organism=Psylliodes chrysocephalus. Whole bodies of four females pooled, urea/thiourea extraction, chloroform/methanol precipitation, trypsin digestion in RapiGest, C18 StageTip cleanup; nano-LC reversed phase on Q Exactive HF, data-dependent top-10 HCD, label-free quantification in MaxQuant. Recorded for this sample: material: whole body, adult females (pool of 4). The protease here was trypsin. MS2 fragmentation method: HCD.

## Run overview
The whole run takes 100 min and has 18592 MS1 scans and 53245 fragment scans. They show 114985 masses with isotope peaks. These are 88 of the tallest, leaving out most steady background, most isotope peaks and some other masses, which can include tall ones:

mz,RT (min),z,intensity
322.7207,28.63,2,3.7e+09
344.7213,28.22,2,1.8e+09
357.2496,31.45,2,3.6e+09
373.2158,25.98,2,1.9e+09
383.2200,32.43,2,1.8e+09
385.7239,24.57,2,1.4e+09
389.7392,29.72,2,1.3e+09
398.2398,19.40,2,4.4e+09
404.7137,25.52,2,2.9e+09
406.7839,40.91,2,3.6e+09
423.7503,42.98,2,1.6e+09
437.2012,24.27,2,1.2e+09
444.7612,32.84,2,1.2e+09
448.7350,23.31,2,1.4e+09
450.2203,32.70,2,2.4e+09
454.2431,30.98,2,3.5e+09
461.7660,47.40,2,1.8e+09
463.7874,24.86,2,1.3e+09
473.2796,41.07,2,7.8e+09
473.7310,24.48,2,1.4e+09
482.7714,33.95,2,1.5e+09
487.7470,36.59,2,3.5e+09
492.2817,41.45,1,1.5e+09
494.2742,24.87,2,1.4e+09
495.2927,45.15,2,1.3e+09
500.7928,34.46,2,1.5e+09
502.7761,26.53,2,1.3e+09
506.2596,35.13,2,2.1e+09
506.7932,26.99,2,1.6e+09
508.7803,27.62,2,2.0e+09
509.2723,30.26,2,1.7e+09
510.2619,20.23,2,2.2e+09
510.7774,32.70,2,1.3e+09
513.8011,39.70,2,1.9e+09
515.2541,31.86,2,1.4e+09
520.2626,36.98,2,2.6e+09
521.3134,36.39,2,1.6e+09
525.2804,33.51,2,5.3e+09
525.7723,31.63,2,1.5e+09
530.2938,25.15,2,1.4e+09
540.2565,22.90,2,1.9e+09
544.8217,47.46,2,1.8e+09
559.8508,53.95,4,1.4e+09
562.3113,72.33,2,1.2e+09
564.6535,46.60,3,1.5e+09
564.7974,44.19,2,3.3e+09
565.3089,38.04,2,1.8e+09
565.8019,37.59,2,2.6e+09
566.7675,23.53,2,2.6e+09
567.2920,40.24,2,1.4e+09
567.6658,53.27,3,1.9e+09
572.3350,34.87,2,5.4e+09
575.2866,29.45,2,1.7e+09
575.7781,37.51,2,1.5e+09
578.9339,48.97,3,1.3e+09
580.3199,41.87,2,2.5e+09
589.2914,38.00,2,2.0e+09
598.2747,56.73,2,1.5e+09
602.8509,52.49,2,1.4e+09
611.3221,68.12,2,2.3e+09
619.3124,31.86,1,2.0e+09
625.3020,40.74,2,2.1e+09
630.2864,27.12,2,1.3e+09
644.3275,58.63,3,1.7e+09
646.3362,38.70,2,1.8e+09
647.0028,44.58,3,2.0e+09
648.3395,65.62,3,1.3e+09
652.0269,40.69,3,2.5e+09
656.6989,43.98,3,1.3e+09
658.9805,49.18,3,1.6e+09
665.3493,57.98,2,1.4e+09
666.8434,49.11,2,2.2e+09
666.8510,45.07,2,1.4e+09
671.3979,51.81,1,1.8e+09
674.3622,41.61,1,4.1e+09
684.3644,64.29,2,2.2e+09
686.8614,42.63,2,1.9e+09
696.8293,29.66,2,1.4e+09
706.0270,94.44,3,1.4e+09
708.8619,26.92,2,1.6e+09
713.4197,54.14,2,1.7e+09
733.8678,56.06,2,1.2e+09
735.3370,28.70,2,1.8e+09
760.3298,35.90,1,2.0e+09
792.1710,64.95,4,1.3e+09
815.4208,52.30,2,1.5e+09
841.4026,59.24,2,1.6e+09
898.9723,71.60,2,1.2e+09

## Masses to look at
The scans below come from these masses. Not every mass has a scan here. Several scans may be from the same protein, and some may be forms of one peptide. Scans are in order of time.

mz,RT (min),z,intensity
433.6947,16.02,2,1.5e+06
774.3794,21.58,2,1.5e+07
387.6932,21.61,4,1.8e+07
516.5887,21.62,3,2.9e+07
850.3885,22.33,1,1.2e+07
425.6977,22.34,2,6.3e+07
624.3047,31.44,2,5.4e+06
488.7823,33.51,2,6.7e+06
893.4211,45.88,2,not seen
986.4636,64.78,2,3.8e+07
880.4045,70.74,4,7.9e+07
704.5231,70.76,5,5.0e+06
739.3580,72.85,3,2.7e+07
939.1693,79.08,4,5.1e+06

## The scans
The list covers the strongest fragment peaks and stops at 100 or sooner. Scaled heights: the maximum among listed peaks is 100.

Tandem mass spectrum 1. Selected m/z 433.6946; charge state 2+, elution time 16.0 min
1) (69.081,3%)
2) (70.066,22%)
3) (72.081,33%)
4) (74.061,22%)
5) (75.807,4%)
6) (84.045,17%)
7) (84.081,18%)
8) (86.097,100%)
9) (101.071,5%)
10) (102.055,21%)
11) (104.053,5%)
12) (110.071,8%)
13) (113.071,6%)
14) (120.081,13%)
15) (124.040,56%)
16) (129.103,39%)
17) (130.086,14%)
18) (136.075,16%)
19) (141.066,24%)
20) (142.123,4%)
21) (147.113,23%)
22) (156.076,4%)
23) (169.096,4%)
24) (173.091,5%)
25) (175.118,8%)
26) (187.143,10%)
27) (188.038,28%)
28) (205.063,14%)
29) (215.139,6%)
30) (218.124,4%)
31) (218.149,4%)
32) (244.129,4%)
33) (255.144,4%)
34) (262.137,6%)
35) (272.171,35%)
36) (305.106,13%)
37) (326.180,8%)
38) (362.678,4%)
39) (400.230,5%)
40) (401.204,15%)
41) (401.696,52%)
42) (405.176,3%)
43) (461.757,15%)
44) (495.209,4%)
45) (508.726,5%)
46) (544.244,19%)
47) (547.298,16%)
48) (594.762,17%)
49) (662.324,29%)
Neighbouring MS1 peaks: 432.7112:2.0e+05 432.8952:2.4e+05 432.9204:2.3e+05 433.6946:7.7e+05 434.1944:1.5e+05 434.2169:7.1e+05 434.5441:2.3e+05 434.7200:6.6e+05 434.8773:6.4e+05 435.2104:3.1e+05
Ions assigned:
175.118,y1 +R
272.171,y2 +P
400.230,y3 +Q
547.298,y4 +F
662.324,y5 +D
205.063,b2 +GM(+15.99)
255.144,y2-NH3
141.066,b2-CH4SO
401.696,precursor-CH4SO++
70.066,P immonium
84.045,Q-NH3 immonium
101.071,Q immonium
104.053,M immonium
120.081,F immonium
Likeliest peptide: GM(+15.99)DFQPR
Estimated probability: 99%

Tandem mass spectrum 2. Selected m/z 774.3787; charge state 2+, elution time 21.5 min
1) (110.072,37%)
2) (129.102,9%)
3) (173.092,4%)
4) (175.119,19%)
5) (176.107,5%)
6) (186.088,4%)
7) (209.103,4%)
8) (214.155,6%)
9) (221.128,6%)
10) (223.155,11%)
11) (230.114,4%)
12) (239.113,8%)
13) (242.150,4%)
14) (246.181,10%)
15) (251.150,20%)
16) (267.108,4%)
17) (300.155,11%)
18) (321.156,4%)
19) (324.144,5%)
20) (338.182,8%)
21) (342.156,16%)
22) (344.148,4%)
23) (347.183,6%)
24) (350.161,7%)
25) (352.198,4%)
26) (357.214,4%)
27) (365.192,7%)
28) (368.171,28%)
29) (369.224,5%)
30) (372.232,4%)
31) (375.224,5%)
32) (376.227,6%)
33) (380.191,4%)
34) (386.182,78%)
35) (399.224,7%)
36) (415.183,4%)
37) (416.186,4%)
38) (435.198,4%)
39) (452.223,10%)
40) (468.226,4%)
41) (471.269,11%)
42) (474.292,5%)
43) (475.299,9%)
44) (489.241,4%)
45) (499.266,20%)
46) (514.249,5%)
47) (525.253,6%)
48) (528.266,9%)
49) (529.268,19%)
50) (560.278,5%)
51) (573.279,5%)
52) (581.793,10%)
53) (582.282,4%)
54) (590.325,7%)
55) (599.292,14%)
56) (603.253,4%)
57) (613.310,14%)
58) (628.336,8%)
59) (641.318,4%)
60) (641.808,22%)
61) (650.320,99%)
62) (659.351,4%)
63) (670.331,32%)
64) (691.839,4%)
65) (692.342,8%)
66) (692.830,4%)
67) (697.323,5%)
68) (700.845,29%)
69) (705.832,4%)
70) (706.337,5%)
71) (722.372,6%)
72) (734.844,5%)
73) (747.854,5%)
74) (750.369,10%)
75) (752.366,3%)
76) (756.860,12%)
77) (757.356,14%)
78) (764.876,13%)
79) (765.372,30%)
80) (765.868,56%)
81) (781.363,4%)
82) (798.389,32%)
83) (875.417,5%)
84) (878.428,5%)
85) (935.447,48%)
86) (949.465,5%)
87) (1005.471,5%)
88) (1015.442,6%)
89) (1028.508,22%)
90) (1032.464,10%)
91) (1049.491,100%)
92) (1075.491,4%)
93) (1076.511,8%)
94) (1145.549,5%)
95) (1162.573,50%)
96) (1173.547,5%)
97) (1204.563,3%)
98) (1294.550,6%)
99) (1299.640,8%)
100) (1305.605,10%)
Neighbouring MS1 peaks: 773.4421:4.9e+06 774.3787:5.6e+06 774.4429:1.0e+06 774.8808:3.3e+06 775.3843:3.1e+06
Ions assigned:
175.119,y1 +R
338.182,y2 +Y
452.223,y3 +N
599.292,y4 +F
670.331,y5 +A
798.389,y6 +Q
935.447,y7 +H
468.226,y7++
1049.491,y8 +N
525.253,y8++
1162.573,y9 +L
581.793,y9++
1299.640,y10 +H
650.320,y10++
700.845,y11++ +T
386.182,b3 +FTH
499.266,b4 +L
613.310,b5 +N
750.369,b6 +H
878.428,b7 +Q
949.465,b8 +A
321.156,y2-NH3
435.198,y3-NH3
781.363,y6-NH3
1032.464,y8-NH3
1145.549,y9-NH3
573.279,y9-NH3++
641.808,y10-NH3++
691.839,y11-H2O++
368.171,b3-H2O
221.128,a2
471.269,a4
722.372,a6
765.372,precursor-H2O++
765.868,precursor-NH3++
223.155,int(HL-CO)
239.113,int(TH)
251.150,int(HL)
352.198,int(THL)
365.192,int(HLN)
110.072,H immonium
Likeliest peptide: FTHLNHQAFNYR
Estimated probability: 99%

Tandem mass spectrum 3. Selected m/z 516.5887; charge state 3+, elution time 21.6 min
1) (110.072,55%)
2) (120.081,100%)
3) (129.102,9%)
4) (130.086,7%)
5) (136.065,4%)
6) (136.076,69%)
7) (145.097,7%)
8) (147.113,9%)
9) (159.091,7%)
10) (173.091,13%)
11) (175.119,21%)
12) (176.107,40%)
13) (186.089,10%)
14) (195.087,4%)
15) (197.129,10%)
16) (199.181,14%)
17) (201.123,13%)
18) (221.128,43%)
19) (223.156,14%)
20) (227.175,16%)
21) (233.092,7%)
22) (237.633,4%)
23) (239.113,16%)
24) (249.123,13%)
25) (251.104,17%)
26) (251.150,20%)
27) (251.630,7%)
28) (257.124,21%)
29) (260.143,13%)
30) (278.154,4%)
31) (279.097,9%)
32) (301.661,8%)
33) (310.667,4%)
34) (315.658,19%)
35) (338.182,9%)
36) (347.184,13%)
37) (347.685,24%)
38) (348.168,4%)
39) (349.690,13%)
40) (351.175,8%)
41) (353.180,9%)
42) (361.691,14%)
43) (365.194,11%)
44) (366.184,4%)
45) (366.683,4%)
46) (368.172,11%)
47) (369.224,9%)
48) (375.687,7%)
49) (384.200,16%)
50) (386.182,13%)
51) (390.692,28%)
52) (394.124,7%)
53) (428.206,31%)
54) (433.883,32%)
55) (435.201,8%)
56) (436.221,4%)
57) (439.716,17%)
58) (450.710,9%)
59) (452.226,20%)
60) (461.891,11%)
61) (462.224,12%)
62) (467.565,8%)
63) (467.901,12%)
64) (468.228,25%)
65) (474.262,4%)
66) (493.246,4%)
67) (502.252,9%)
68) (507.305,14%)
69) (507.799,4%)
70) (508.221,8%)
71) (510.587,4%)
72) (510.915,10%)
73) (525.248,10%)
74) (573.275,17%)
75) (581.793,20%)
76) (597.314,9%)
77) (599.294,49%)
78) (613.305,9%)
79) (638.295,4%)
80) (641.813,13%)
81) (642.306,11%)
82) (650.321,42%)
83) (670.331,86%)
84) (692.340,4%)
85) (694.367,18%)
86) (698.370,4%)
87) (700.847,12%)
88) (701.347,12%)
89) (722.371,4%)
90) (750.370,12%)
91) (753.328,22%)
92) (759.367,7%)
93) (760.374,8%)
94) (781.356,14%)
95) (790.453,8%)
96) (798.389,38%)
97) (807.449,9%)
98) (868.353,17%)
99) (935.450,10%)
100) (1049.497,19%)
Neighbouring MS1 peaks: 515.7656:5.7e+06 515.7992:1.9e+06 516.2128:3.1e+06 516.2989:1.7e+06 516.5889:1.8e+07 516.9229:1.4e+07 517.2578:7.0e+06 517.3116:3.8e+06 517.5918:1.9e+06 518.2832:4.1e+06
The same neutral mass as scan 2, in a different charge state and at about the same time. Shared peaks include scan 2's y6, y7, y7++, y8, y8++, y9++, y10++ and y11++.
Ions assigned:
175.119,y1 +R
338.182,y2 +Y
452.226,y3 +N
599.294,y4 +F
670.331,y5 +A
798.389,y6 +Q
935.450,y7 +H
468.228,y7++
1049.497,y8 +N
525.248,y8++
581.793,y9++ +L
650.321,y10++ +H
433.883,y10+++
700.847,y11++ +T
467.565,y11+++
249.123,b2 +FT
386.182,b3 +H
613.305,b5 +LN
750.370,b6 +H
375.687,b6++
439.716,b7++ +Q
435.201,y3-NH3
781.356,y6-NH3
573.275,y9-NH3++
641.813,y10-NH3++
368.172,b3-H2O
366.683,b6-H2O++
221.128,a2
722.371,a6
510.587,precursor-H2O+++
510.915,precursor-NH3+++
223.156,int(HL-CO)
239.113,int(TH)
251.150,int(HL)
365.194,int(HLN)
502.252,int(HLNH)
110.072,H immonium
120.081,F immonium
136.076,Y immonium
467.901,y11+++ M+1
701.347,y11++ M+1
Likeliest peptide: FTHLNHQAFNYR
Estimated probability: 99%
Probably co-isolated: YDDMASAMK [z=2] - y1 147.113, y2 278.154, b2 279.097, b3 394.124, y4 436.221, y7 753.328, y8 868.353

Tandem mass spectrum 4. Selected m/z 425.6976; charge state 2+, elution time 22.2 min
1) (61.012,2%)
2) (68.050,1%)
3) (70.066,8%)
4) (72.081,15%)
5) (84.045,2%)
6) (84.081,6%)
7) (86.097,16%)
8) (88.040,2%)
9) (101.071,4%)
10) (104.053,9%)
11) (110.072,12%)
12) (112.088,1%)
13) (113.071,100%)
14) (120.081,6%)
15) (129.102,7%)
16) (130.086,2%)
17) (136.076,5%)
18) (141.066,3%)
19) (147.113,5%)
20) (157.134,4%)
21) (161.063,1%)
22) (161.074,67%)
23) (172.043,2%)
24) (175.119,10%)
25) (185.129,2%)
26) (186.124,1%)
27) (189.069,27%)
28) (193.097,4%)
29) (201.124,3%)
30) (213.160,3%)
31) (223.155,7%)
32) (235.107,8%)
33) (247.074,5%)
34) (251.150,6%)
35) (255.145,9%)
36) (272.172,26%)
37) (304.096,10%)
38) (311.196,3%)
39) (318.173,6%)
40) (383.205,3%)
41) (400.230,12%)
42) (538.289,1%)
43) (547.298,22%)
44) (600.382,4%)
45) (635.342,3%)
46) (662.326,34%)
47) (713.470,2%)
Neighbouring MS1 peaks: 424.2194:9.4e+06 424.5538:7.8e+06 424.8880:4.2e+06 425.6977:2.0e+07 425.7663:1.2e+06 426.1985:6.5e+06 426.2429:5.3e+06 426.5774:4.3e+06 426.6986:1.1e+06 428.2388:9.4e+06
Against scan 1, this peptide measures about 15.99 Da lighter. Shared peaks include that scan's y1, y2, y3, y4 and y5. Moved by the same mass: scan 1's b2 to 189.069.
Ions assigned:
175.119,y1 +R
272.172,y2 +P
400.230,y3 +Q
547.298,y4 +F
662.326,y5 +D
189.069,b2 +GM
304.096,b3 +D
255.145,y2-NH3
383.205,y3-NH3
161.074,a2
247.074,int(MD)
70.066,P immonium
84.045,Q-NH3 immonium
88.040,D immonium
101.071,Q immonium
104.053,M immonium
112.088,R-NH3 immonium
120.081,F immonium
Likeliest peptide: GMDFQPR
Estimated probability: 99%

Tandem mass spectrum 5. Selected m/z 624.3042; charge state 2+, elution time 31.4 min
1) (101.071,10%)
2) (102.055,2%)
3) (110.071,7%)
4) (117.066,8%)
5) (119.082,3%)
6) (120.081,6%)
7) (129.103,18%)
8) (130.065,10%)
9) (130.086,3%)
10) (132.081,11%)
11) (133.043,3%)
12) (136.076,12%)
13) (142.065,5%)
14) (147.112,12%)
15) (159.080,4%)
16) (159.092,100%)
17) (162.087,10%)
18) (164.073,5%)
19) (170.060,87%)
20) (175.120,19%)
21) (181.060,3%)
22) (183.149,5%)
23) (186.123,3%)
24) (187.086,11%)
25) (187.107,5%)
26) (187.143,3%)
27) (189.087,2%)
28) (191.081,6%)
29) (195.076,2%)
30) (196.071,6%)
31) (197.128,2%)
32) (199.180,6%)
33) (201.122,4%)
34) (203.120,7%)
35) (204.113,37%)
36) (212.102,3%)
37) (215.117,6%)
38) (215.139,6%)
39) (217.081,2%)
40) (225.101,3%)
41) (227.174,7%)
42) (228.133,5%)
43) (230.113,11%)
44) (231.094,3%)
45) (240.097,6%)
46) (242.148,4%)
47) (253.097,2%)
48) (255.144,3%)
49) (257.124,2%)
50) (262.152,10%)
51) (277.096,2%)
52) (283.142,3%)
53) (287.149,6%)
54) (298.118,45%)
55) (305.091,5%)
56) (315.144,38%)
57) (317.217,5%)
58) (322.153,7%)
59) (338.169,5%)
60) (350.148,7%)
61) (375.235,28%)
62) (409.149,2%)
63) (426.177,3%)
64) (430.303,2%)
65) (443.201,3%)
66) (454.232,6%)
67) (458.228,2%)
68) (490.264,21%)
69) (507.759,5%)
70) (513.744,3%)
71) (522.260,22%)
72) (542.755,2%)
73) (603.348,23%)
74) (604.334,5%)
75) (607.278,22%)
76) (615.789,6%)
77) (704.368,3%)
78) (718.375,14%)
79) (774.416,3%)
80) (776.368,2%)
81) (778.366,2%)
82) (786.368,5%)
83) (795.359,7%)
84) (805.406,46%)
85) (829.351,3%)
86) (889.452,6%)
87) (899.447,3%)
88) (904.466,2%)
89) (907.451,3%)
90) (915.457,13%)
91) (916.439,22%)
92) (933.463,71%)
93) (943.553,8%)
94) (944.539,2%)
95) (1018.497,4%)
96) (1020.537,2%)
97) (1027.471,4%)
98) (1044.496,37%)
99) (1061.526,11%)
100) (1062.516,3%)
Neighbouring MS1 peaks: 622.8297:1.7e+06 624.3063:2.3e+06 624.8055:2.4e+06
Ions assigned:
175.120,y1 +R
262.152,y2 +S
375.235,y3 +L
490.264,y4 +D
603.348,y5 +I
718.375,y6 +D
805.406,y7 +S
933.463,y8 +Q
1061.526,y9 +Q
315.144,b2 +WQ
443.201,b3 +Q
915.457,y8-H2O
916.439,y8-NH3
458.228,y8-H2O++
1044.496,y9-NH3
522.260,y9-H2O++
298.118,b2-NH3
426.177,b3-NH3
287.149,a2
615.789,precursor-NH3++
201.122,int(LS)
257.124,int(QQ)
101.071,Q immonium
159.092,W immonium
Likeliest peptide: WQQSDIDLSR
Estimated probability: 99%

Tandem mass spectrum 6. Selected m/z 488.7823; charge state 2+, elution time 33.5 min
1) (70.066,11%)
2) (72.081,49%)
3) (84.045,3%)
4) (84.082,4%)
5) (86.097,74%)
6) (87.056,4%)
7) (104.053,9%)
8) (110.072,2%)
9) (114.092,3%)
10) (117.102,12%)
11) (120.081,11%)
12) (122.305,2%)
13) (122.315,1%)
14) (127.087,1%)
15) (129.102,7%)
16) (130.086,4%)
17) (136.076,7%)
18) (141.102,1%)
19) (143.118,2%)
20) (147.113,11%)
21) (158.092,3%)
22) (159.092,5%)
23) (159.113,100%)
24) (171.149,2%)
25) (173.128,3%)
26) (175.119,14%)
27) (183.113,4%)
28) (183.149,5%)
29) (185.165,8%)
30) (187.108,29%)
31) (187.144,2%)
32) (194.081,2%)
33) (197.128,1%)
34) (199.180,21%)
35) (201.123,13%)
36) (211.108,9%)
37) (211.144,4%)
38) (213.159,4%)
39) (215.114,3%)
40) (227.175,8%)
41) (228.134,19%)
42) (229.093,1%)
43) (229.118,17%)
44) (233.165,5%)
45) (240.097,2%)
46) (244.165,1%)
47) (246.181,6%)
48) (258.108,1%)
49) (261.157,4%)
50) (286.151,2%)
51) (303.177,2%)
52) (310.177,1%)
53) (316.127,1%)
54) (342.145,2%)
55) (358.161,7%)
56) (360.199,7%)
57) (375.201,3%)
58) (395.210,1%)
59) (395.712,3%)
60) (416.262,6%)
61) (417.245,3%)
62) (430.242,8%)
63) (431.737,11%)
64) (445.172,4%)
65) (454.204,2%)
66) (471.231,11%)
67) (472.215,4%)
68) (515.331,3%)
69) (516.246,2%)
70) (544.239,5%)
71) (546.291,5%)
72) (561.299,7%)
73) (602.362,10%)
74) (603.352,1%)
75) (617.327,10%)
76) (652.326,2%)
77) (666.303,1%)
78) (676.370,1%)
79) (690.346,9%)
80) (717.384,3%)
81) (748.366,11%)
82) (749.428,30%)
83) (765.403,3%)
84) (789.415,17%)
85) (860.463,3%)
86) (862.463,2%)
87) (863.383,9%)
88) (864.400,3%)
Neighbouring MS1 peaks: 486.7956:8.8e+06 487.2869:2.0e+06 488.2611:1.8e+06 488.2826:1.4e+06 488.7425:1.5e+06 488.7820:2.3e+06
Ions assigned:
175.119,y1 +R
303.177,y2 +Q
416.262,y3 +L
515.331,y4 +V
602.362,y5 +S
749.428,y6 +F
228.134,b2 +VQ
375.201,b3 +F
561.299,b5 +SV
158.092,y1-NH3
286.151,y2-NH3
860.463,y7-NH3
430.242,y7-H2O++
211.108,b2-NH3
72.081,V immonium
84.045,Q-NH3 immonium
86.097,L/I immonium
120.081,F immonium
Likeliest peptide: VQFSVLQR
Estimated probability: 99%

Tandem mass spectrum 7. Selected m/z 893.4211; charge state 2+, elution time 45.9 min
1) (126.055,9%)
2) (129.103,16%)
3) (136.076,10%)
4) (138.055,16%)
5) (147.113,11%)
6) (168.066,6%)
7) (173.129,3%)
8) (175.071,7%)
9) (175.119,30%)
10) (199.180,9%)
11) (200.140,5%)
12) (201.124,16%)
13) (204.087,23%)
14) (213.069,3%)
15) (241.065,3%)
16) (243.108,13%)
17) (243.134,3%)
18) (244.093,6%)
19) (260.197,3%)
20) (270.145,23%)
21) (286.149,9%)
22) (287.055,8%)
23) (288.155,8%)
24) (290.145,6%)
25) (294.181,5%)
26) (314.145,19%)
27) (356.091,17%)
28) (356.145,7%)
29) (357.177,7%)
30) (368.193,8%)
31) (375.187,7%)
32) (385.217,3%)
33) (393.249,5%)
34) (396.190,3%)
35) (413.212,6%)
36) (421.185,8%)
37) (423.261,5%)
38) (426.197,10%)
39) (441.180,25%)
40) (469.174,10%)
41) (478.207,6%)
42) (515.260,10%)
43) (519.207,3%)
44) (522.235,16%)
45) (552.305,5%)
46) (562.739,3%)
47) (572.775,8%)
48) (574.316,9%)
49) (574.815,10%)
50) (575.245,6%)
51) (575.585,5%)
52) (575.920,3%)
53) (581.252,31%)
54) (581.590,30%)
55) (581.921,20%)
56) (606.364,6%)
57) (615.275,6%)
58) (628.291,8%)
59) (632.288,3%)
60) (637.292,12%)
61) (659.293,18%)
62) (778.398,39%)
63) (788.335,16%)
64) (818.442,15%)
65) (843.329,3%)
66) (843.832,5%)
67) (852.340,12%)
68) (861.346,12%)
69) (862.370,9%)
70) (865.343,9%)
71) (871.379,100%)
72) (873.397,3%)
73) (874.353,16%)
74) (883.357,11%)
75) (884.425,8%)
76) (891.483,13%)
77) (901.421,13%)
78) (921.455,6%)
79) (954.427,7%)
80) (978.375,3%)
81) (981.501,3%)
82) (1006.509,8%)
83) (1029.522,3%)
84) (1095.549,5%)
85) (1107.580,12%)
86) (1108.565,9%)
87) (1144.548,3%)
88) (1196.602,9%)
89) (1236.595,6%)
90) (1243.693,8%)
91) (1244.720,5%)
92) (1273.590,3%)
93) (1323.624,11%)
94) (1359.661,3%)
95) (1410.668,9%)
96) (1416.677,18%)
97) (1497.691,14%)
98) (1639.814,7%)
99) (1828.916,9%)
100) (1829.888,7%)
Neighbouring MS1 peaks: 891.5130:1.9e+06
Ions assigned:
147.113,y1 +K
260.197,y2 +L
423.261,y3 +Y
552.305,y4 +E
778.398,y6 +PE
891.483,y7 +L
1006.509,y8 +D
1236.595,y10 +ET
1323.624,y11 +S
1410.668,y12 +S
1497.691,y13 +S
175.071,b2 +SS
288.155,b3 +I
375.187,b4 +S
129.103,y1-H2O
270.145,b3-H2O
357.177,b4-H2O
136.076,Y immonium
Likeliest peptide: SSISSSETDLPEEYLK selected as M+1
Estimated probability: 90%

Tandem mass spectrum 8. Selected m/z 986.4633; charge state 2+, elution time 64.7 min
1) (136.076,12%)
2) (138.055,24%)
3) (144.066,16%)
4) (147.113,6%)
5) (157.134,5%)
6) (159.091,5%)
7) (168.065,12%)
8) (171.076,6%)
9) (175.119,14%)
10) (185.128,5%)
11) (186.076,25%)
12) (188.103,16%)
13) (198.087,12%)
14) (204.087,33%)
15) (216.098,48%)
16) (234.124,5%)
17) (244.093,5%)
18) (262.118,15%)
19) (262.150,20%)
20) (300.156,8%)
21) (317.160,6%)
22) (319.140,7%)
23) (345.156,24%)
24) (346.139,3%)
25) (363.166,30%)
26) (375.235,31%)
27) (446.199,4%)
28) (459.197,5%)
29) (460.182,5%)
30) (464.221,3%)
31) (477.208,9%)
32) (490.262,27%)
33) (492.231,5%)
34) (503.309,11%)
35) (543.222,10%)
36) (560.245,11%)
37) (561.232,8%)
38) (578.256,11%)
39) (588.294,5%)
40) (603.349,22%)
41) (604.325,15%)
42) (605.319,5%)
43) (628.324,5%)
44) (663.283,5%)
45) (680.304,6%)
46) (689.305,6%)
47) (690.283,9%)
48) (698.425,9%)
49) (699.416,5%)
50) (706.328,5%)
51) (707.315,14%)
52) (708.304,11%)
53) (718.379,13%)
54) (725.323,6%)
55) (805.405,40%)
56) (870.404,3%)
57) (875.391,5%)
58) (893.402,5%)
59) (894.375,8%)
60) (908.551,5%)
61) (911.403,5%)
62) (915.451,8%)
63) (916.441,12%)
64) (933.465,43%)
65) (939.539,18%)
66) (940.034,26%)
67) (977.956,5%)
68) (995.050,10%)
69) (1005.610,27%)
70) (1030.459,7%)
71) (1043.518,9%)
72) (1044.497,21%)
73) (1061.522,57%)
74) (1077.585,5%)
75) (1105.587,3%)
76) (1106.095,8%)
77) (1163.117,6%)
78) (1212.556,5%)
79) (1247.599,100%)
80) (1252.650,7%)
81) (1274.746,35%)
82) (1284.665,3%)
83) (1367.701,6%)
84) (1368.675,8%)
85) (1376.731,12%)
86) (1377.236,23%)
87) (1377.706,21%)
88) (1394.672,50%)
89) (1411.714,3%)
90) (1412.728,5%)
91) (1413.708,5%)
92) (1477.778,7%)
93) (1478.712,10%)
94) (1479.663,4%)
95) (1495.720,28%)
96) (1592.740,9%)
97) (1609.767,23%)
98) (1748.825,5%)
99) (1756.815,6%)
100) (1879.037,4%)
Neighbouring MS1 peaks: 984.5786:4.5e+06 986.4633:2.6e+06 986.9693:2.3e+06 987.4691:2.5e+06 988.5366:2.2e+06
Against scan 5, this peptide measures about 724.32 Da heavier. The peaks in common include that scan's y2, y3, y4, y5, y6, y7, y8 and y9.
Ions assigned:
175.119,y1 +R
262.150,y2 +S
375.235,y3 +L
490.262,y4 +D
603.349,y5 +I
718.379,y6 +D
805.405,y7 +S
933.465,y8 +Q
1061.522,y9 +Q
1247.599,y10 +W
1394.672,y11 +F
1495.720,y12 +T
1609.767,y13 +N
1756.815,y14 +F
216.098,b2 +NT
363.166,b3 +F
477.208,b4 +N
578.256,b5 +T
725.323,b6 +F
911.403,b7 +W
915.451,y8-H2O
916.441,y8-NH3
1043.518,y9-H2O
1044.497,y9-NH3
1592.740,y13-NH3
870.404,y14-NH3++
198.087,b2-H2O
345.156,b3-H2O
346.139,b3-NH3
459.197,b4-H2O
460.182,b4-NH3
560.245,b5-H2O
561.232,b5-NH3
707.315,b6-H2O
708.304,b6-NH3
893.402,b7-H2O
894.375,b7-NH3
188.103,a2
977.956,precursor-NH3++
234.124,int(FN-CO)
262.118,int(FN)
159.091,W immonium
Likeliest peptide: NTFNTFWQQSDIDLSR
Estimated probability: 99%

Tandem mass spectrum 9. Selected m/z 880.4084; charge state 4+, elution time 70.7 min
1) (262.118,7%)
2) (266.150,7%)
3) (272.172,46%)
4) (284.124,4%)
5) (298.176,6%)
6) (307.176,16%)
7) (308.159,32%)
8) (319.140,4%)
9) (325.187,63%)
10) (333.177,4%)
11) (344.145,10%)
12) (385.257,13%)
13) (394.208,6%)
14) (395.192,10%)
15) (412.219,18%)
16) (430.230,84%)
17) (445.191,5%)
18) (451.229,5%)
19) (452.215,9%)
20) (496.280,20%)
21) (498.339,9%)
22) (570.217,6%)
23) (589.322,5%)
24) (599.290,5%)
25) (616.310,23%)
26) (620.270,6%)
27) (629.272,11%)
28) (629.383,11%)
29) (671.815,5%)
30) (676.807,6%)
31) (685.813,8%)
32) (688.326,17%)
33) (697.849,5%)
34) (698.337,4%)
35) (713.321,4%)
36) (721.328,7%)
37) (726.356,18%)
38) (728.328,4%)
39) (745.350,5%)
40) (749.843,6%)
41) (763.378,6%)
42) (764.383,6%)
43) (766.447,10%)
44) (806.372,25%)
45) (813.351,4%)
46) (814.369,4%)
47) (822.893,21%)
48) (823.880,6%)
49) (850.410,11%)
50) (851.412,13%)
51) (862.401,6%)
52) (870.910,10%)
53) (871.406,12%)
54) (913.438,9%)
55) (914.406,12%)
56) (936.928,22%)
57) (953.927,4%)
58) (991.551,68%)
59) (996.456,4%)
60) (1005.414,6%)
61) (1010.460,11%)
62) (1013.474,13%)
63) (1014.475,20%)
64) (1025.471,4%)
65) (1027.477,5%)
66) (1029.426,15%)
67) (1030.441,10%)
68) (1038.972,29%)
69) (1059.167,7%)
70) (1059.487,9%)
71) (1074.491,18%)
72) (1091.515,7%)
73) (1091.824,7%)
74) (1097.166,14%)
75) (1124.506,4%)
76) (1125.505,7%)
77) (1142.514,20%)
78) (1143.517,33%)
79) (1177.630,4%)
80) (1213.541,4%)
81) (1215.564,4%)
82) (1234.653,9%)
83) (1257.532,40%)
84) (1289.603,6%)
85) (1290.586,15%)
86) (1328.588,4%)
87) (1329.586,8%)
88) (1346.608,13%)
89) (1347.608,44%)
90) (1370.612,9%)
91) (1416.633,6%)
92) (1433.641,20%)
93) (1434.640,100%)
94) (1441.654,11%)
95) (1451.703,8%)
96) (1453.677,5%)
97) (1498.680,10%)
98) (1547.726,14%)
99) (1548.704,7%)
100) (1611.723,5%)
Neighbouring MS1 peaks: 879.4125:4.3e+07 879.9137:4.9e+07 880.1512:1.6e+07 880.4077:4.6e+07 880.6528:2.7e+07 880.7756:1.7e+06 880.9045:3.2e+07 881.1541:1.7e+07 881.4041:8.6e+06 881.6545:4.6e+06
Ions assigned:
272.172,y2 +PR
385.257,y3 +I
498.339,y4 +L
629.383,y5 +M
766.447,y6 +H
991.551,y8 +PQ
496.280,y8++
1177.630,y9 +W
589.322,y9++
1234.653,y10 +G
412.219,y10+++
697.849,y11++ +C(+57.02)
1451.703,y12 +G
726.356,y12++
1611.723,y13 +C(+57.02)
806.372,y13++
936.928,y15++ +NF
1010.460,y16++ +F
1038.972,y17++ +G
1074.491,y18++ +A
1097.166,y29+++
344.145,b3 +DLD
445.191,b4 +T
688.326,b6 +SR
913.438,b8 +PQ
1027.477,b10 +GG
1142.514,b11 +D
1257.532,b12 +D
629.272,b12++
1370.612,b13 +L
685.813,b13++
1441.654,b14 +A
721.328,b14++
1498.680,b15 +G
749.843,b15++
953.927,b18++ +FNF
1124.506,b11-H2O
620.270,b12-H2O++
676.807,b13-H2O++
814.369,b16-H2O++
262.118,int(FN)
319.140,int(GFN)
570.217,int(PQGGDD)
1125.505,b11-H2O M+1
1143.517,b11 M+1
Likeliest peptide: DLDTSRPQGGDDLAGFNFC(+57.02)GC(+57.02)GWPQHMLIPR selected as M+1
Estimated probability: 90%

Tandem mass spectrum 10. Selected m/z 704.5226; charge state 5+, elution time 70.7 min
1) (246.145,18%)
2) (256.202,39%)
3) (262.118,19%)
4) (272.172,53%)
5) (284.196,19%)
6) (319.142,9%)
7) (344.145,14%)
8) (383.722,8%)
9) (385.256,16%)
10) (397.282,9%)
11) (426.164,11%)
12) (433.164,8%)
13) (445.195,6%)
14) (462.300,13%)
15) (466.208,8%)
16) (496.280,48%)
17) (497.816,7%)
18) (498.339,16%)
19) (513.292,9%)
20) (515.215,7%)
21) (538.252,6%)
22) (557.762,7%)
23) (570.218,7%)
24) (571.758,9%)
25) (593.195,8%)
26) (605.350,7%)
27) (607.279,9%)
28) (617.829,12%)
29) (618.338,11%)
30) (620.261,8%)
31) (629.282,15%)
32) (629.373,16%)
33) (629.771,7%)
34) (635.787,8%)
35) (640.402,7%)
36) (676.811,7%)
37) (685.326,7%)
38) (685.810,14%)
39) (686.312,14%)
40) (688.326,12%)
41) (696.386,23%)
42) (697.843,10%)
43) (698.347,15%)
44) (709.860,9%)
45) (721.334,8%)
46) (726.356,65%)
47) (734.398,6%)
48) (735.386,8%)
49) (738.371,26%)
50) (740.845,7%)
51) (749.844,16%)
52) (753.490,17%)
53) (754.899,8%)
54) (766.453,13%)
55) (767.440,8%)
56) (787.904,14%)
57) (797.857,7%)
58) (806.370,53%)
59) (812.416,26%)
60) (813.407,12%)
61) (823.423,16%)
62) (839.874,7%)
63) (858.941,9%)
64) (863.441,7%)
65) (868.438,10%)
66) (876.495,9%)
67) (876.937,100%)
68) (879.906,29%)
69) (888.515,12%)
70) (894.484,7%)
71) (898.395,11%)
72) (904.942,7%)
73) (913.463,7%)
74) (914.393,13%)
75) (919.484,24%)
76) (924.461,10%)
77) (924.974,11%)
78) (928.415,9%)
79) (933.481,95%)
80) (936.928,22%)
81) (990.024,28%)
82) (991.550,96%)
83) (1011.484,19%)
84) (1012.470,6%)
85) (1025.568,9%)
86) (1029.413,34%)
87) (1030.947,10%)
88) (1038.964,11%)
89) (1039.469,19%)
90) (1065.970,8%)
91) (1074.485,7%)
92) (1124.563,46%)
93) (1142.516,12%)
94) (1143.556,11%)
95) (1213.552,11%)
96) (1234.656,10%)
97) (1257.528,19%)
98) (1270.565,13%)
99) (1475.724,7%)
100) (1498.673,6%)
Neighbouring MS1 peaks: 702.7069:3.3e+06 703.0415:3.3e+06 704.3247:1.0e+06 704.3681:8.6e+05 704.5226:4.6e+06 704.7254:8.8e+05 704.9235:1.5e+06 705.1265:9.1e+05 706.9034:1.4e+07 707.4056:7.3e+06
Ions assigned:
272.172,y2 +PR
385.256,y3 +I
498.339,y4 +L
629.373,y5 +M
383.722,y6++ +H
894.484,y7 +Q
991.550,y8 +P
496.280,y8++
1234.656,y10 +GW
617.829,y10++
697.843,y11++ +C(+57.02)
726.356,y12++ +G
806.370,y13++ +C(+57.02)
879.906,y14++ +F
936.928,y15++ +N
1038.964,y17++ +GF
1074.485,y18++ +A
344.145,b3 +DLD
445.195,b4 +T
688.326,b6 +SR
1142.516,b11
571.758,b11++
1257.528,b12 +D
685.810,b13++ +L
721.334,b14++ +A
1498.673,b15 +G
749.844,b15++
797.857,y13-NH3++
928.415,y15-NH3++
1065.970,y18-NH3++
620.261,b12-H2O++
676.811,b13-H2O++
740.845,b15-H2O++
319.142,int(GFN)
466.208,int(GFNF)
570.218,int(PQGGDD)
686.312,b13++ M+1
698.347,y11++ M+1
1039.469,y17++ M+1
Likeliest peptide: DLDTSRPQGGDDLAGFNFC(+57.02)GC(+57.02)GWPQHMLIPR selected as M+1
Estimated probability: 99%

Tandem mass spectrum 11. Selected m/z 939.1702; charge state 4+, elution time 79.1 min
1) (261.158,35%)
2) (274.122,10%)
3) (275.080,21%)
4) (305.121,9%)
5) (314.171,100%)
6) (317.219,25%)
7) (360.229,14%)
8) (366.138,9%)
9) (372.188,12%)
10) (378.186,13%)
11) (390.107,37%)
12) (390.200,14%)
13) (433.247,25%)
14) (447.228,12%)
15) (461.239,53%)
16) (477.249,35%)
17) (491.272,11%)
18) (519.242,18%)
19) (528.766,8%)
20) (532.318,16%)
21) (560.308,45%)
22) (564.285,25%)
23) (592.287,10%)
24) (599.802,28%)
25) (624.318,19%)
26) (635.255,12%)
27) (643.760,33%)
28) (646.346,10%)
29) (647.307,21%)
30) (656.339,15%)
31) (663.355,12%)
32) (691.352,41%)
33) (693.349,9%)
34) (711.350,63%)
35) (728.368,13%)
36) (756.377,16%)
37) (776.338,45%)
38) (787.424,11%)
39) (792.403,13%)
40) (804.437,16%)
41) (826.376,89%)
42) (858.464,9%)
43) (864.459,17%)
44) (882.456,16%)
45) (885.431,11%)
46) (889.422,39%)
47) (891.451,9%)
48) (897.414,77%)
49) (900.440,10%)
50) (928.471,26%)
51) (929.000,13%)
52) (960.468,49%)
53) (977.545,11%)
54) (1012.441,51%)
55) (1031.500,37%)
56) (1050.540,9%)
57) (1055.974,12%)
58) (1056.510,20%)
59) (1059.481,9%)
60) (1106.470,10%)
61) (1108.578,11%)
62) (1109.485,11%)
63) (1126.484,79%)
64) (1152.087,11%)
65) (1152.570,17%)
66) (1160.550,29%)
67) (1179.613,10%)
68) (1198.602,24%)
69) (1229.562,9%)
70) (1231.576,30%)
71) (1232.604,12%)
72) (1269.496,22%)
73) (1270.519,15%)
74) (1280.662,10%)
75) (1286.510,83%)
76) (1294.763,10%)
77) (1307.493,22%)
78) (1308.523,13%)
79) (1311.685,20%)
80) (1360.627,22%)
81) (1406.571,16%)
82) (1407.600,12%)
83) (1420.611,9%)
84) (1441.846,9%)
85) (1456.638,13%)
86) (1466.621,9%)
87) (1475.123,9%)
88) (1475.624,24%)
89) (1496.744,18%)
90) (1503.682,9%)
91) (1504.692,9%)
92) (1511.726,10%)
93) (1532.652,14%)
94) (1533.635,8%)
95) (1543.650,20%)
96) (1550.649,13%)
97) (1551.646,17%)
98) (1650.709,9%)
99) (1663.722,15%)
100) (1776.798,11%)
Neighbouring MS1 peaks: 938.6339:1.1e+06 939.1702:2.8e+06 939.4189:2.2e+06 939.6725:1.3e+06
Ions assigned:
317.219,y3 +GIK
477.249,y4 +C(+57.02)
624.318,y5 +F
711.350,y6 +S
826.376,y7 +D
897.414,y8 +A
1012.441,y9 +D
1126.484,y10 +N
1286.510,y11 +C(+57.02)
643.760,y11++
1543.650,y14 +SGI
1475.123,y26++
1776.798,y31++
314.171,b3 +AEL
461.239,b4 +F
560.308,b5 +V
691.352,b6 +M
804.437,b7 +I
1152.570,b10 +SNF
1055.974,b18++
1269.496,y11-NH3
433.247,a4
663.355,a6
261.158,int(LF)
274.122,int(IC(+57.02))
275.080,int(C(+57.02)N)
360.229,int(LFV)
378.186,int(FVM)
390.107,int(C(+57.02)ND)
390.200,int(ELF)
491.272,int(LFVM)
1475.624,y26++ M+1
Likeliest peptide: AELFVMISNFDDDRVDQDVSGIC(+57.02)NDADSFC(+57.02)GIK selected as M+1
Estimated probability: 99%

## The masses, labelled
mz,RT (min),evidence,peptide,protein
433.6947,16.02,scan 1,GM(+15.99)DFQPR,Tyrosinase copper-binding domain-containing protein (A0A9P0CNQ5)
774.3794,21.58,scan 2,FTHLNHQAFNYR,Tyrosinase copper-binding domain-containing protein (A0A9P0CNQ5)
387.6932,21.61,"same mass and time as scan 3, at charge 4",FTHLNHQAFNYR,Tyrosinase copper-binding domain-containing protein (A0A9P0CNQ5)
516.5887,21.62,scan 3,FTHLNHQAFNYR,Tyrosinase copper-binding domain-containing protein (A0A9P0CNQ5)
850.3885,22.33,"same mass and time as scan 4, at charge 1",GMDFQPR,Tyrosinase copper-binding domain-containing protein (A0A9P0CNQ5)
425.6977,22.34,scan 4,GMDFQPR,Tyrosinase copper-binding domain-containing protein (A0A9P0CNQ5)
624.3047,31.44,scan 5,WQQSDIDLSR,Tyrosinase copper-binding domain-containing protein (A0A9P0CNQ5)
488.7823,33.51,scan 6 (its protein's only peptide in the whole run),VQFSVLQR,Hepatocyte growth factor-regulated tyrosine kinase substrate (A0A9P0CTM5) (rests on one peptide)
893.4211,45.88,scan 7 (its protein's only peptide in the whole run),SSISSSETDLPEEYLK selected as M+1,Hepatocyte growth factor-regulated tyrosine kinase substrate (A0A9P0CTM5) (rests on one peptide)
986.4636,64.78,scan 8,NTFNTFWQQSDIDLSR,Tyrosinase copper-binding domain-containing protein (A0A9P0CNQ5)
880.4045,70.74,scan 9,DLDTSRPQGGDDLAGFNFC(+57.02)GC(+57.02)GWPQHMLIPR selected as M+1,Tyrosinase copper-binding domain-containing protein (A0A9P0CNQ5)
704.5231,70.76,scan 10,DLDTSRPQGGDDLAGFNFC(+57.02)GC(+57.02)GWPQHMLIPR selected as M+1,Tyrosinase copper-binding domain-containing protein (A0A9P0CNQ5)
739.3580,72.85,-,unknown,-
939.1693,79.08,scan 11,AELFVMISNFDDDRVDQDVSGIC(+57.02)NDADSFC(+57.02)GIK selected as M+1,Tyrosinase copper-binding domain-containing protein (A0A9P0CNQ5)

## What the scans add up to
- Scans 1, 2, 3, 4, 5, 8, 9, 10 and 11: 6 peptides of Tyrosinase copper-binding domain-containing protein (PSYICH_LOCUS2862, A0A9P0CNQ5). These scans cover residues 446-468, 475-486, 560-590 and 600-632 of its 685 residues.
- Scans 6 and 7: 2 peptides of Hepatocyte growth factor-regulated tyrosine kinase substrate (PSYICH_LOCUS5142, A0A9P0CTM5). These scans cover residues 170-177 and 227-242 of its 713 residues.